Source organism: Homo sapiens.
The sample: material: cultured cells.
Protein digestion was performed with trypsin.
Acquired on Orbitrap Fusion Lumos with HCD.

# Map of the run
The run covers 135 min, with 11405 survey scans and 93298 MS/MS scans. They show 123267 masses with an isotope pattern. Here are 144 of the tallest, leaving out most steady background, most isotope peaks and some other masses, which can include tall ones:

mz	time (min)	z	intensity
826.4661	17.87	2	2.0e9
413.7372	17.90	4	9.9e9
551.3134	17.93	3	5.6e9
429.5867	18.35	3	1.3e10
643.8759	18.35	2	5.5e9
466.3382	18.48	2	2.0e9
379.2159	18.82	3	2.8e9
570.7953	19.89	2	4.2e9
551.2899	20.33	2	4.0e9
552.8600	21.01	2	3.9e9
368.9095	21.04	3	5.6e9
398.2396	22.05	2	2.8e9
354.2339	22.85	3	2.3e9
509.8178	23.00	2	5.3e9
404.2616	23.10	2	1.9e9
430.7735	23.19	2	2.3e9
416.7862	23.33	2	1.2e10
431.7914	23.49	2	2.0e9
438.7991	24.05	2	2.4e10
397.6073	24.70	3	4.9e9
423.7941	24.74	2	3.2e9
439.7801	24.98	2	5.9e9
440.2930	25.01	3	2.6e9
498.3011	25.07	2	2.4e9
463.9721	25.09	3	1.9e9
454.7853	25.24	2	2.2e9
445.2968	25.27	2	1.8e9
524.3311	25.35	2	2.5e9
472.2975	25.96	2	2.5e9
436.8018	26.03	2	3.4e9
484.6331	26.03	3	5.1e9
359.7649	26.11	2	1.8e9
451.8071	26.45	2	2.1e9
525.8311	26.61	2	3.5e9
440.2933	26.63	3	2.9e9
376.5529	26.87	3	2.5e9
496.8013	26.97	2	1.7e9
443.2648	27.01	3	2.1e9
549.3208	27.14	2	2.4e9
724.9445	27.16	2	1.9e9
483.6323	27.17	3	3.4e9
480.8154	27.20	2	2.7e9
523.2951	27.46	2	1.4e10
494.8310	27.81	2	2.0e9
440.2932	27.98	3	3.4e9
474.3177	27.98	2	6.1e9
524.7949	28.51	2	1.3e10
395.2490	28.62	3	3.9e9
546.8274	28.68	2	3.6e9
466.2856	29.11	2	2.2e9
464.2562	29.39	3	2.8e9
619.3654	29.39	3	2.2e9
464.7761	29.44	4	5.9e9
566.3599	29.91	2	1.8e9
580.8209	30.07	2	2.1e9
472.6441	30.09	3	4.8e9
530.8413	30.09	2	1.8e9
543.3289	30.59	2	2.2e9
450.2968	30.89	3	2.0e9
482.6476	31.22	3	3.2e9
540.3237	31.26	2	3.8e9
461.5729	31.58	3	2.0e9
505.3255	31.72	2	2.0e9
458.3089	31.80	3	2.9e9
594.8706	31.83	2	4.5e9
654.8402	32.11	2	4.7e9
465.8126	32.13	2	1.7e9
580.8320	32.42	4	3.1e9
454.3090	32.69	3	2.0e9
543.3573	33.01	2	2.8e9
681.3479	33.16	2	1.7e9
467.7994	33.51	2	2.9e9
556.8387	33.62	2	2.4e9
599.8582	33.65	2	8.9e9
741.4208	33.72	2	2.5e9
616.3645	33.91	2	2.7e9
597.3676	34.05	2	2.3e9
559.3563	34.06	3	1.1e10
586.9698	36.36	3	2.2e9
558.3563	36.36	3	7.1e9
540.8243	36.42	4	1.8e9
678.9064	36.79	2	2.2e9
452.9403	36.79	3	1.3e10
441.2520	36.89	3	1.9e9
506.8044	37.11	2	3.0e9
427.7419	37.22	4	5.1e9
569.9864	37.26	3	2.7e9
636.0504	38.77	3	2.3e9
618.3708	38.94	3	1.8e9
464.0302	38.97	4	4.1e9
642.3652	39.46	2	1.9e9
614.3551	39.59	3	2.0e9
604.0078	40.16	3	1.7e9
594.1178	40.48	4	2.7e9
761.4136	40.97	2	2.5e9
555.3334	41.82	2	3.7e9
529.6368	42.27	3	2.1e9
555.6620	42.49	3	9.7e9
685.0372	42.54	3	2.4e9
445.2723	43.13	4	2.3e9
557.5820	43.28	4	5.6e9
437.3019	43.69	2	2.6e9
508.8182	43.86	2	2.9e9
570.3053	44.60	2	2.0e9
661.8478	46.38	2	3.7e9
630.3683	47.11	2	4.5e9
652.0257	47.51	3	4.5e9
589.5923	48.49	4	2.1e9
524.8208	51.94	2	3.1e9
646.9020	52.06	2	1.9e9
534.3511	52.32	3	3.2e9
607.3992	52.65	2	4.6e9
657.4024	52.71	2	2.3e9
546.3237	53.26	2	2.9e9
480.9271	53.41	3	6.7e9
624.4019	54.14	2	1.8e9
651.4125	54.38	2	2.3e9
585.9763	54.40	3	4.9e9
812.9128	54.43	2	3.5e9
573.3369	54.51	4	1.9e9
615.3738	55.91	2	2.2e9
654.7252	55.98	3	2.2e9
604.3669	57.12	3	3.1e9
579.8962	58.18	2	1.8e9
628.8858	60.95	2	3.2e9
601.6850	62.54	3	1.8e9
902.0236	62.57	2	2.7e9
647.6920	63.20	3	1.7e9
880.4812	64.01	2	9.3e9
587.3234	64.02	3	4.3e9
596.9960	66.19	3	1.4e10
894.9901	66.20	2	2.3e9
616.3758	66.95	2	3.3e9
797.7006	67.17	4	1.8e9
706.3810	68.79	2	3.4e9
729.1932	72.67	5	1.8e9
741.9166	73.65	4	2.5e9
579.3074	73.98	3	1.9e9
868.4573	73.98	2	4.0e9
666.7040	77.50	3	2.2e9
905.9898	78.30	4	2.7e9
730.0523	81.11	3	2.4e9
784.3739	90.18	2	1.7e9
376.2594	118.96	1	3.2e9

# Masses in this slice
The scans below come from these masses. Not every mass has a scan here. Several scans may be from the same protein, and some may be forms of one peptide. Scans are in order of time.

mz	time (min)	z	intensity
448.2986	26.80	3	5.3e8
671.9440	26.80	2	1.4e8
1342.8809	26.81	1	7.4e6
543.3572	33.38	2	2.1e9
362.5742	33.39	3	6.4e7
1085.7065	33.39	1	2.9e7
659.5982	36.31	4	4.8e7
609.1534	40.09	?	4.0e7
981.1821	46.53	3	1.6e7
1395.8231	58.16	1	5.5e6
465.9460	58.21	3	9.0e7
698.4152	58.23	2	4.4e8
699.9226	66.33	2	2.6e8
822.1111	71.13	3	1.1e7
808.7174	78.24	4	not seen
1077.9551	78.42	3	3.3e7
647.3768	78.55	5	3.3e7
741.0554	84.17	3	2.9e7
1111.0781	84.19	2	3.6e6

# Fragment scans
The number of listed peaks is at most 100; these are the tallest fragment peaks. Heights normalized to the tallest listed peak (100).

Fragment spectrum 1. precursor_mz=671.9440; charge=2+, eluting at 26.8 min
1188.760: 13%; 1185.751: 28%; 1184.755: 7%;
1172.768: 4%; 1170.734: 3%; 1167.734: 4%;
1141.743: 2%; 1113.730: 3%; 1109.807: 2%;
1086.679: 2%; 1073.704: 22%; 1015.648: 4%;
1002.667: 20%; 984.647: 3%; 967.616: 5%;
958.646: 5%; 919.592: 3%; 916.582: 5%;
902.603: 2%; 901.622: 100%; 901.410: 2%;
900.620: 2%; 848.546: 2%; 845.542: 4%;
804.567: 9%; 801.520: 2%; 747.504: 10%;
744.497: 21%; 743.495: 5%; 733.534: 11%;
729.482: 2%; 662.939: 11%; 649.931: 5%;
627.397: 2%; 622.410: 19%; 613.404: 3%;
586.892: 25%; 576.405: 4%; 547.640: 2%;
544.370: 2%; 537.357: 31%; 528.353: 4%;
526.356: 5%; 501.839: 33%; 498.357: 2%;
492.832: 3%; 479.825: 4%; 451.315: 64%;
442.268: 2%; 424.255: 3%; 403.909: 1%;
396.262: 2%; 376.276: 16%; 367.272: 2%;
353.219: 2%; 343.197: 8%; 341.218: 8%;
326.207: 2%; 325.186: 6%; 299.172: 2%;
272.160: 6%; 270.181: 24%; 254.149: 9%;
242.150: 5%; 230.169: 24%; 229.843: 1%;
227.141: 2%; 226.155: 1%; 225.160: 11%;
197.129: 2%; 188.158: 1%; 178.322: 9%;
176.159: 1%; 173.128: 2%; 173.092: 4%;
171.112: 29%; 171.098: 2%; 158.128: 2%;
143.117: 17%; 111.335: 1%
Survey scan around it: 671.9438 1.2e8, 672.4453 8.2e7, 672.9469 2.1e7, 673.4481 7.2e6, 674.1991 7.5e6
Peptide call: VAVATPAK[TMT6plex]K[TMT6plex]
Chance of being right: 99%
Source protein: Nucleolin (NCL, P19338)
Annotation:
143.12  a2
171.11  b2
173.09  internal-AT
230.17  tag ion
242.15  internal-AVA
254.15  internal-VAT-H2O
270.18  b3
272.16  internal-VAT
341.22  b4
343.20  internal-AVAT
376.28  y1
424.26  b5-H2O
442.27  b5
451.32  y4++
492.83  y5-H2O++
501.84  y5++
526.36  internal-PAK[TMT6plex]
528.35  y6-H2O++
537.36  y6++
586.89  y7++
613.40  y8-H2O++
622.41  y8++
662.94  prec-H2O++
733.53  y2
804.57  y3
901.62  y4
967.62  b8
1002.67  y5
1073.70  y6
1172.77  y7

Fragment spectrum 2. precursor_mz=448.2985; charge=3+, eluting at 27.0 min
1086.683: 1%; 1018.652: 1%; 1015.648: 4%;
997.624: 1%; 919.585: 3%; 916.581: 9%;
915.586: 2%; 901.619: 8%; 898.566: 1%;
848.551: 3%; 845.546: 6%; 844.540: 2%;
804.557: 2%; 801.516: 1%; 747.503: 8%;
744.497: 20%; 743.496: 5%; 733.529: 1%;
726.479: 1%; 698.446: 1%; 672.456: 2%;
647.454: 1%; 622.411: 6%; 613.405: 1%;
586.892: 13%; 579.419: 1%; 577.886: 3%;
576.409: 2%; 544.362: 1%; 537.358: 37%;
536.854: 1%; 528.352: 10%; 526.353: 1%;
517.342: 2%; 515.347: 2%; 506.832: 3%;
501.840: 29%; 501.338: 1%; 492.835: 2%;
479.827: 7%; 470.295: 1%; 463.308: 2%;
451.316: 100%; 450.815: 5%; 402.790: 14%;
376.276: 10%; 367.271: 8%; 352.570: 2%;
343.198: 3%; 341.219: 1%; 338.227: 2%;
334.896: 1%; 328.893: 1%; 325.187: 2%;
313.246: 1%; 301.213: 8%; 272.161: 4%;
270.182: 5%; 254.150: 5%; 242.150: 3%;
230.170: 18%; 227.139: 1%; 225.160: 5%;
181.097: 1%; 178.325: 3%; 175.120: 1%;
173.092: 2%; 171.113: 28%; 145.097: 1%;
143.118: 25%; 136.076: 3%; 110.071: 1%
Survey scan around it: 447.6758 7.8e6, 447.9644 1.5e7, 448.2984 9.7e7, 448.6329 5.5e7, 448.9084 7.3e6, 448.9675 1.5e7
Same neutral mass as scan 1, at another charge and at about the same time. Recurring here: that scan's y1, y2, y4, y4++, y5++, y6++, y7++ and y8++.
Peptide call: VAVATPAK[TMT6plex]K[TMT6plex]
Chance of being right: 99%
Source protein: Nucleolin (NCL, P19338)
Annotation:
143.12  a2
145.10  internal-AT-CO
171.11  b2
173.09  internal-AT
230.17  tag ion
242.15  internal-AVA
254.15  internal-VAT-H2O
270.18  b3
272.16  internal-VAT
341.22  b4
343.20  internal-AVAT
367.27  y2++
376.28  y1
402.79  y3++
451.32  y4++
492.84  y5-H2O++
501.84  y5++
526.35  internal-PAK[TMT6plex]
528.35  y6-H2O++
537.36  y6++
577.89  y7-H2O++
586.89  y7++
613.41  y8-H2O++
622.41  y8++
733.53  y2
901.62  y4

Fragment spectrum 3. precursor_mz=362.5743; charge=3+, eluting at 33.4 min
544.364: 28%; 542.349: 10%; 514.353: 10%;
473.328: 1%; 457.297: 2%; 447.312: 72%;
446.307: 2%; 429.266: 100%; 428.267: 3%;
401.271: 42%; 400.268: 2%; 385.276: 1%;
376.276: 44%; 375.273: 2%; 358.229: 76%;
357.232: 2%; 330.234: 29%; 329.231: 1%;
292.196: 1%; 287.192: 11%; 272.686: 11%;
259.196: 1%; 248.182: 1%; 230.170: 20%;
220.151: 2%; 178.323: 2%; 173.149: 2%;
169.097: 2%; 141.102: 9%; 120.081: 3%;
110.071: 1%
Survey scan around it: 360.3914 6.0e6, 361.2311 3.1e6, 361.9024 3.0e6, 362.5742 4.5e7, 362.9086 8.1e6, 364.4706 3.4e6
Peptide call: [TMT6plex]-GAAIPAK[TMT6plex]
Chance of being right: 99%
Source protein: Nucleolin (NCL, P19338)
Annotation:
141.10  internal-PA-CO
169.10  internal-PA
230.17  tag ion
259.20  a1
272.69  y3++
287.19  b1
329.23  y4++
330.23  a2
358.23  b2
376.28  y1
400.27  y6++
401.27  a3
429.27  b3
447.31  y2
514.35  a4
542.35  b4
544.36  y3

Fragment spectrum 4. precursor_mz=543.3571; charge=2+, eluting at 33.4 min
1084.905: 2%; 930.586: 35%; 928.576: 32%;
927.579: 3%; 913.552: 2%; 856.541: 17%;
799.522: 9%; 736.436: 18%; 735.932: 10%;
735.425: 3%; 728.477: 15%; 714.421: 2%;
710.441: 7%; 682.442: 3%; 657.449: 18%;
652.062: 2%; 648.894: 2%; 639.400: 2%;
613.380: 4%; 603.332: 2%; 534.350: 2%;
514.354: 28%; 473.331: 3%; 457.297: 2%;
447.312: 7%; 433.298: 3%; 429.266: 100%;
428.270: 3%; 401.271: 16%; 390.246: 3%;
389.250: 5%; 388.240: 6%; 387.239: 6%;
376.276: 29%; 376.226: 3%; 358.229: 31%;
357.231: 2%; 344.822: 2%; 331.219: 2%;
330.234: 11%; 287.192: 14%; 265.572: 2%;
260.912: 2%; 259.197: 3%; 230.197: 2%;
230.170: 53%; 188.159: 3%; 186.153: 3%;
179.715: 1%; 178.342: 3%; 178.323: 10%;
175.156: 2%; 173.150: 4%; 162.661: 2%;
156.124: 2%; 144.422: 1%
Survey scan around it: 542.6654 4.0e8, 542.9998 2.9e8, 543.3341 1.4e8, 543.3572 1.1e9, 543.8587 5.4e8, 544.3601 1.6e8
Same neutral mass as scan 3, at another charge and at about the same time. Recurring here: that scan's b1, b2, b3, y1 and y2.
Peptide call: [TMT6plex]-GAAIPAK[TMT6plex]
Chance of being right: 98%
Source protein: Nucleolin (NCL, P19338)
Annotation:
230.17  tag ion
259.20  a1
287.19  b1
330.23  a2
358.23  b2
376.28  y1
401.27  a3
429.27  b3
447.31  y2
534.35  prec-H2O++
639.40  b5
657.45  y4
682.44  a6
710.44  b6
799.52  y6

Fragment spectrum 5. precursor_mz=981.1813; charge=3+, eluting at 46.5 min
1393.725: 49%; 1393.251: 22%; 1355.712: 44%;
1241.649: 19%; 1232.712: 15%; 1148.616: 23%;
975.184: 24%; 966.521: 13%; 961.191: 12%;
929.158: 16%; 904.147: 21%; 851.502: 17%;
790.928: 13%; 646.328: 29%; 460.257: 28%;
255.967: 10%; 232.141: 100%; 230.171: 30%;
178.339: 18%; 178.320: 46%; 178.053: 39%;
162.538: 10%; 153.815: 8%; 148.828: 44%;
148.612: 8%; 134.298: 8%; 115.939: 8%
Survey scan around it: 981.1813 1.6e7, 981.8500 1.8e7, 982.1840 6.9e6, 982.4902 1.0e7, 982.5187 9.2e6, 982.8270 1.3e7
Peptide call: [TMT6plex]-TEADAEK[TMT6plex]TFEEK[TMT6plex]QGTEIDGR
Chance of being right: 90%
Source protein: Nucleolin (NCL, P19338)
Annotation:
230.17  tag ion
232.14  y2
460.26  b2
646.33  b4
790.93  b10++
975.18  prec-H2O+++
1148.62  y16++
1241.65  b16++
1355.71  b18++

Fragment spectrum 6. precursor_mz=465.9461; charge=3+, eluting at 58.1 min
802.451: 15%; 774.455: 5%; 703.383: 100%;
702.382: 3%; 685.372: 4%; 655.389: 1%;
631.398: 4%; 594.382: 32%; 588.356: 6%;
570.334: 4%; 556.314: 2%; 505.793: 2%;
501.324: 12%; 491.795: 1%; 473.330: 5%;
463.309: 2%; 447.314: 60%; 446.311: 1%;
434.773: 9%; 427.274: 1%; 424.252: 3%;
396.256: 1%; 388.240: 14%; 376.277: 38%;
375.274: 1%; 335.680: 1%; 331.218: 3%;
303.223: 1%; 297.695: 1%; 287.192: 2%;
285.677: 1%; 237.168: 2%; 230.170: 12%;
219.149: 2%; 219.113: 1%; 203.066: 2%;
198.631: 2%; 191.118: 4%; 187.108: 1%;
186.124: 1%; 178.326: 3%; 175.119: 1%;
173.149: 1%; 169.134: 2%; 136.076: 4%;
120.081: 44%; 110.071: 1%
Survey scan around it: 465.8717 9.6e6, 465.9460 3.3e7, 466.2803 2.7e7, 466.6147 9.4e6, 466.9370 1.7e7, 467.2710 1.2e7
Peptide call: [TMT6plex]-TGISDVFAK[TMT6plex]
Chance of being right: 99%
Source protein: Nucleolin (NCL, P19338)
Annotation:
120.08  F immonium
191.12  internal-FA-CO
203.07  internal-SD
219.11  internal-FA
230.17  tag ion
297.70  y3++
303.22  a1
331.22  b1
376.28  y1
388.24  b2
447.31  y2
473.33  a3
501.32  b3
588.36  b4
594.38  y3
685.37  b5-H2O
703.38  b5
774.46  a6
802.45  b6

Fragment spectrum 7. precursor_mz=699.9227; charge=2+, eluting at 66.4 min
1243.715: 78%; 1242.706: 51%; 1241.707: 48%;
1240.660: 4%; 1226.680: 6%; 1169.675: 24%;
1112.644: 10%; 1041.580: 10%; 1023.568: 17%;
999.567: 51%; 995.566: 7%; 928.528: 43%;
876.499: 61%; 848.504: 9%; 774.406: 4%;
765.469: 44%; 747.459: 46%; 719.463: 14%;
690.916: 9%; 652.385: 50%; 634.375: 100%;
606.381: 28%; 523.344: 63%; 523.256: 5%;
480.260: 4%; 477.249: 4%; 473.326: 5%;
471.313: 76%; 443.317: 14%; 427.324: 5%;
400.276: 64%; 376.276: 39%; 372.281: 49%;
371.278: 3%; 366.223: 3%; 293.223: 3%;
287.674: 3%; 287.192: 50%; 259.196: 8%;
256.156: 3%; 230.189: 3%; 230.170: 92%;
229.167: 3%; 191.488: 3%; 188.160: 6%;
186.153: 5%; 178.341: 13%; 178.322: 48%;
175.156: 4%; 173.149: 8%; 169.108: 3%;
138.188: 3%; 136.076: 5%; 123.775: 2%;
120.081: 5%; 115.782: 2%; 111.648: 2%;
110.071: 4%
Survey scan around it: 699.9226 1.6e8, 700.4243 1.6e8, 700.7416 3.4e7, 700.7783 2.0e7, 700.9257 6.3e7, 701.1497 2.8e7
Peptide call: [TMT6plex]-GIAYIEFK[TMT6plex]
Chance of being right: 99%
Source protein: Nucleolin (NCL, P19338)
Annotation:
120.08  F immonium
136.08  Y immonium
230.17  tag ion
259.20  a1
287.19  b1
372.28  a2
376.28  y1
400.28  b2
443.32  a3
471.31  b3
523.34  y2
606.38  a4
634.38  b4
652.39  y3
690.92  prec-H2O++
719.46  a5
747.46  b5
765.47  y4
848.50  a6
876.50  b6
928.53  y5
999.57  y6
1023.57  b7
1112.64  y7

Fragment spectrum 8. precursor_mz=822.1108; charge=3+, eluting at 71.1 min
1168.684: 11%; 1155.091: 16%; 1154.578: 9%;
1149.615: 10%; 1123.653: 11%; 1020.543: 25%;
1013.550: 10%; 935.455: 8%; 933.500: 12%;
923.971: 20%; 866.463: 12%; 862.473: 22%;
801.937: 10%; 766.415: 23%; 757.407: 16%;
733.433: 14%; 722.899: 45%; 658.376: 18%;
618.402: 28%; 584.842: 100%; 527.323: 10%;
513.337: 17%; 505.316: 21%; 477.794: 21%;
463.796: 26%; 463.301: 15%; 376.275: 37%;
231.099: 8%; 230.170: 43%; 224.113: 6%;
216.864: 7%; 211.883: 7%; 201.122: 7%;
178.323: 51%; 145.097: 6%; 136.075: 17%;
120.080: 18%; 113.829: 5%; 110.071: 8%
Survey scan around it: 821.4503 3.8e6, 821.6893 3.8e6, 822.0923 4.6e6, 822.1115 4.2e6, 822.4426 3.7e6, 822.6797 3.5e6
Peptide call: [TMT6plex]-K[TMT6plex]FGYVDFESAEDLEK[TMT6plex]
Chance of being right: 99%
Source protein: Nucleolin (NCL, P19338)
Annotation:
120.08  F immonium
136.08  Y immonium
230.17  tag ion
376.28  y1
477.79  b4++
505.32  y2
527.32  b5++
584.84  b6++
618.40  y3
658.38  b7++
722.90  b8++
733.43  y4
757.41  b9-H2O++
766.42  b9++
801.94  b10++
862.47  y5
866.46  b11++
923.97  b12++
933.50  y6
1020.54  y7
1168.68  b6

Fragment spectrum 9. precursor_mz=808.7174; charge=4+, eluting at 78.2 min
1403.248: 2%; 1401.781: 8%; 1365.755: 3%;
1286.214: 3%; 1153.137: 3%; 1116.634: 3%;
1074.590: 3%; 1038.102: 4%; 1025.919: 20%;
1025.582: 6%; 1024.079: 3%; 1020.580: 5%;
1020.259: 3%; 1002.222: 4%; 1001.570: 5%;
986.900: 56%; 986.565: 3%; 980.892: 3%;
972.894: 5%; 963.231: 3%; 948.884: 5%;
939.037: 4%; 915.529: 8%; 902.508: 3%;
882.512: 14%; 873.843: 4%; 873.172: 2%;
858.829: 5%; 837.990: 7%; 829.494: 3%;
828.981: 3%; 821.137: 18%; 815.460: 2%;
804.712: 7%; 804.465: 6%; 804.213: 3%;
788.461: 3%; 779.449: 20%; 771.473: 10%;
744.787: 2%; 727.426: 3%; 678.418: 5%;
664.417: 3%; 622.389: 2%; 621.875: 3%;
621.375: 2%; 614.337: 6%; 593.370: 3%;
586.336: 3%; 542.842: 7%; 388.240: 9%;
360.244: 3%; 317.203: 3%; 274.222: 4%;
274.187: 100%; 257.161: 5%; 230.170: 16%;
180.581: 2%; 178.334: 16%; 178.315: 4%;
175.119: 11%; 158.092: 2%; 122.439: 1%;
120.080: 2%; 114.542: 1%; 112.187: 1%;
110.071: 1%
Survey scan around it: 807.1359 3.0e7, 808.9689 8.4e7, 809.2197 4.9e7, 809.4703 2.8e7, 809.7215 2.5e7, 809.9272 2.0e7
Peptide call: [TMT6plex]-SAPELK[TMT6plex]TGISDVFAK[TMT6plex]NDLAVVDVR
Chance of being right: 99%
Source protein: Nucleolin (NCL, P19338)
Annotation:
120.08  F immonium
158.09  y1-NH3
175.12  y1
230.17  tag ion
257.16  y2-NH3
274.19  y2
317.20  b1
360.24  a2
388.24  b2
542.84  b6++
593.37  b7++
614.34  b4
621.88  b8++
678.42  b9++
727.43  b5
744.79  b15+++
771.47  y7
779.45  b11++
788.46  y12++
804.21  prec-H2O++++
804.47  prec-NH3++++
804.71  prec-NH3++++ isotope
821.14  b17+++
828.98  b12++
837.99  y13++
858.83  b18+++
882.51  b19+++
902.51  b13++
915.53  b20+++
939.04  y15++
948.88  y22+++
986.57  y16-H2O++
986.90  b22+++
1024.08  y17++
1074.59  y18++

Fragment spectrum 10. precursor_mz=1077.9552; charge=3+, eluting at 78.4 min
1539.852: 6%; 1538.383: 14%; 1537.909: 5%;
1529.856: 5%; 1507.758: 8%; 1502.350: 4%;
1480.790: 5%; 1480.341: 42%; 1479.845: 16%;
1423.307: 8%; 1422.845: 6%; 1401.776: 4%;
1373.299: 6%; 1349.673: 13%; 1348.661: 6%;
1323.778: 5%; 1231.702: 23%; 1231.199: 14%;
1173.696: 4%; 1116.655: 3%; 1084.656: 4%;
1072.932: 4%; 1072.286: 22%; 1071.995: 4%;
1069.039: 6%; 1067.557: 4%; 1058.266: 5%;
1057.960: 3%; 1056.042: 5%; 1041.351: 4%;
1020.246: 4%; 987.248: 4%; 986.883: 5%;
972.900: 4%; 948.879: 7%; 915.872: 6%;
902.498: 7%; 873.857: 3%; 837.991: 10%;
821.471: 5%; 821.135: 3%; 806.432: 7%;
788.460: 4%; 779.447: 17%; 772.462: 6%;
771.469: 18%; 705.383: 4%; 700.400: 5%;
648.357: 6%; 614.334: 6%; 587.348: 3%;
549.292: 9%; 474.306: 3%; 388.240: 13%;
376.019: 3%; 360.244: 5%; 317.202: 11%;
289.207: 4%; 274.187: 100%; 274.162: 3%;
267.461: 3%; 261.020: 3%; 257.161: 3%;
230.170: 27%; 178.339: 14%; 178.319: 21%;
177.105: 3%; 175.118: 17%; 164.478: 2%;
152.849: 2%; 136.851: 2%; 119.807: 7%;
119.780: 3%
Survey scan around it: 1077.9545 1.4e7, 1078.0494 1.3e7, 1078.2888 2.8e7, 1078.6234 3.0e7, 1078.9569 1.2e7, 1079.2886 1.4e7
The same neutral mass as scan 9, in a different charge state and at about the same time. Shared peaks include scan 9's b4, b11++, y1, y2, y7, y12++, y13++ and y22+++.
Peptide call: [TMT6plex]-SAPELK[TMT6plex]TGISDVFAK[TMT6plex]NDLAVVDVR
Chance of being right: 99%
Source protein: Nucleolin (NCL, P19338)
Annotation:
175.12  y1
230.17  tag ion
257.16  y2-NH3
274.19  y2
289.21  a1
317.20  b1
360.24  a2
388.24  b2
587.35  y5
614.33  b4
771.47  y7
779.45  b11++
788.46  y12++
837.99  y13++
948.88  y22+++
1072.29  prec-NH3+++
1116.66  b15++
1173.70  b16++
1231.20  b17++
1231.70  b17++ isotope
1479.85  b22++
1480.34  b22++ isotope

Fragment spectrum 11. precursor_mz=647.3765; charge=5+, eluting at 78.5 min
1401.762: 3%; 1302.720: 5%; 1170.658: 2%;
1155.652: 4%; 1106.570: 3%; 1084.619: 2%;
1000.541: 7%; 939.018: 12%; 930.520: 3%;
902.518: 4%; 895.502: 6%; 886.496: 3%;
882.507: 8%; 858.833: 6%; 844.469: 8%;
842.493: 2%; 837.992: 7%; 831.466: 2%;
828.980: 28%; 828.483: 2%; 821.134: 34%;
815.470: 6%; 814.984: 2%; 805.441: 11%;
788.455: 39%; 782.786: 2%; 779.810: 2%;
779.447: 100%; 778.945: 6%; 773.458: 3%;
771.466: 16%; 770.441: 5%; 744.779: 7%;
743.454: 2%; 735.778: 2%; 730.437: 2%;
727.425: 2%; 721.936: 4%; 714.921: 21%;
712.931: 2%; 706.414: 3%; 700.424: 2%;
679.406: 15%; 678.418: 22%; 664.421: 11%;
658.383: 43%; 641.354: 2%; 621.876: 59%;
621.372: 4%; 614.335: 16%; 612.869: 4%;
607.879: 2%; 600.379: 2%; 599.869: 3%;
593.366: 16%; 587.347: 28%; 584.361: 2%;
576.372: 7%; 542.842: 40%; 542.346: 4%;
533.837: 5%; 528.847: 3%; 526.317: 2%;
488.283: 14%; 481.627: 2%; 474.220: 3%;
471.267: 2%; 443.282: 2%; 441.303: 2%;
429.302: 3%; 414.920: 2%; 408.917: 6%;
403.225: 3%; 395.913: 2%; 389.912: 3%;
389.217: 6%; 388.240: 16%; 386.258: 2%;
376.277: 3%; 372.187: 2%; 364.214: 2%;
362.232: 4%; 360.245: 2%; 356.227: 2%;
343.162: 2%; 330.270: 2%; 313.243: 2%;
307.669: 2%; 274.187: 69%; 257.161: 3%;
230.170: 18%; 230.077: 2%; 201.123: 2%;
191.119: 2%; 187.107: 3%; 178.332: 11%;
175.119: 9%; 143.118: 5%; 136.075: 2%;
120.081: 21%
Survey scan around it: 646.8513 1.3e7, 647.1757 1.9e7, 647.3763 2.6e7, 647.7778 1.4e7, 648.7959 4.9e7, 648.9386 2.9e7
Peptide call: [TMT6plex]-SAPELK[TMT6plex]TGISDVFAK[TMT6plex]NDLAVVDVR with an M+1 precursor
Chance of being right: 99%
Source protein: Nucleolin (NCL, P19338)
Annotation:
120.08  F immonium
175.12  y1
201.12  internal-IS
230.08  internal-ND
230.17  tag ion
257.16  y2-NH3
274.19  y2
343.16  internal-NDL
360.25  a2
372.19  y3-NH3
388.24  b2
389.22  y3
429.30  internal-AK[TMT6plex]
488.28  y4
533.84  b6-H2O++
542.84  b6++
576.37  internal-FAK[TMT6plex]
584.36  b7-H2O++
587.35  y5
593.37  b7++
612.87  b8-H2O++
614.34  b4
621.88  b8++
641.35  y6-NH3
658.38  y6
678.42  b9++
679.41  y10++
706.41  y11-NH3++
712.93  b10-H2O++
714.92  y11++
721.94  b10++
727.43  b5
744.78  b15+++
770.44  b11-H2O++
771.47  y7
779.45  b11++
782.79  b16+++
788.46  y12++
821.13  b17+++
828.98  b12++
837.99  y13++
858.83  b18+++
882.51  b19+++
886.50  y8
895.50  y14++
902.52  b13++
939.02  y15++
1000.54  y9

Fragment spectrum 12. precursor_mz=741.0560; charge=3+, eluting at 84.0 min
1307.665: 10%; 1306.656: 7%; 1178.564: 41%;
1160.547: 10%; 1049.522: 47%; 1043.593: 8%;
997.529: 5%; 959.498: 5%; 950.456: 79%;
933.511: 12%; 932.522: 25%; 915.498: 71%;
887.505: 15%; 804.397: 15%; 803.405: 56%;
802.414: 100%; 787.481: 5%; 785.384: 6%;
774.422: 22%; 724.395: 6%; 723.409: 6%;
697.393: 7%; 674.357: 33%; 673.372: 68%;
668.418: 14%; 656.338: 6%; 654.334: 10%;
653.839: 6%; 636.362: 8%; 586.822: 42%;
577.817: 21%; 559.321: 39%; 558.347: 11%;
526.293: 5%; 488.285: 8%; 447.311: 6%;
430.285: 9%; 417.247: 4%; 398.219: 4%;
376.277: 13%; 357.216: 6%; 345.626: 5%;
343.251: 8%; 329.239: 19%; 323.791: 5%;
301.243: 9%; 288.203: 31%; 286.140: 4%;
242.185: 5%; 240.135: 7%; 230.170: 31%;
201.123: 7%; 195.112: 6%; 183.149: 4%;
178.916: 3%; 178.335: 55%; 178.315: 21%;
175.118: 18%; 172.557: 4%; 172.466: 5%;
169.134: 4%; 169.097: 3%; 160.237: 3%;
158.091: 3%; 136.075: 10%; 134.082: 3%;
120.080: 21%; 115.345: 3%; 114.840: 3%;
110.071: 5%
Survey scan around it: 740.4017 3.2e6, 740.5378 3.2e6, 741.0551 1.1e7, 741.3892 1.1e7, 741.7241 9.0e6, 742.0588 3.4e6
Peptide call: VTQDELK[TMT6plex]EVFEDAAEIR
Chance of being right: 99%
Source protein: Nucleolin (NCL, P19338)
Annotation:
120.08  F immonium
158.09  y1-NH3
175.12  y1
201.12  b2
230.17  tag ion
288.20  y2
417.25  y3
488.29  y4
559.32  y5
577.82  b8-H2O++
586.82  b8++
636.36  b9++
656.34  y6-H2O
674.36  y6
774.42  b11++
785.38  y7-H2O
803.41  y7
950.46  y8
1043.59  b7
1049.52  y9
1160.55  y10-H2O
1178.56  y10

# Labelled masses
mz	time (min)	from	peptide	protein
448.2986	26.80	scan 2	VAVATPAK[TMT6plex]K[TMT6plex]	NCL
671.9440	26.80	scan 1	VAVATPAK[TMT6plex]K[TMT6plex]	NCL
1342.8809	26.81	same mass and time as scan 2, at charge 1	VAVATPAK[TMT6plex]K[TMT6plex]	NCL
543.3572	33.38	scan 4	[TMT6plex]-GAAIPAK[TMT6plex]	NCL
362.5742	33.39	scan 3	[TMT6plex]-GAAIPAK[TMT6plex]	NCL
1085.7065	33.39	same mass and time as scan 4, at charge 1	[TMT6plex]-GAAIPAK[TMT6plex]	NCL
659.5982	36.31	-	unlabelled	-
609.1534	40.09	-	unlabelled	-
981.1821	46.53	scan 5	[TMT6plex]-TEADAEK[TMT6plex]TFEEK[TMT6plex]QGTEIDGR	NCL
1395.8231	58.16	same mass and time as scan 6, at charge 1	[TMT6plex]-TGISDVFAK[TMT6plex]	NCL
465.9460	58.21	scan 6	[TMT6plex]-TGISDVFAK[TMT6plex]	NCL
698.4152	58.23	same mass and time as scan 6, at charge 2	[TMT6plex]-TGISDVFAK[TMT6plex]	NCL
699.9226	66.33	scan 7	[TMT6plex]-GIAYIEFK[TMT6plex]	NCL
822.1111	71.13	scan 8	[TMT6plex]-K[TMT6plex]FGYVDFESAEDLEK[TMT6plex]	NCL
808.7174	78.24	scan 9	[TMT6plex]-SAPELK[TMT6plex]TGISDVFAK[TMT6plex]NDLAVVDVR	NCL
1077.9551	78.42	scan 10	[TMT6plex]-SAPELK[TMT6plex]TGISDVFAK[TMT6plex]NDLAVVDVR	NCL
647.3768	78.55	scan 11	[TMT6plex]-SAPELK[TMT6plex]TGISDVFAK[TMT6plex]NDLAVVDVR with an M+1 precursor	NCL
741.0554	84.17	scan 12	VTQDELK[TMT6plex]EVFEDAAEIR	NCL
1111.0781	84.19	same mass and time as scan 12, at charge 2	VTQDELK[TMT6plex]EVFEDAAEIR	NCL

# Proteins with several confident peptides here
- Scans 1, 2, 3, 4, 5, 6, 7, 8, 9, 10, 11 and 12: 8 peptides of Nucleolin (NCL, P19338). These scans cover residues 72-80, 126-132, 319-342, 348-362, 404-420 and 430-457 of its 710 residues.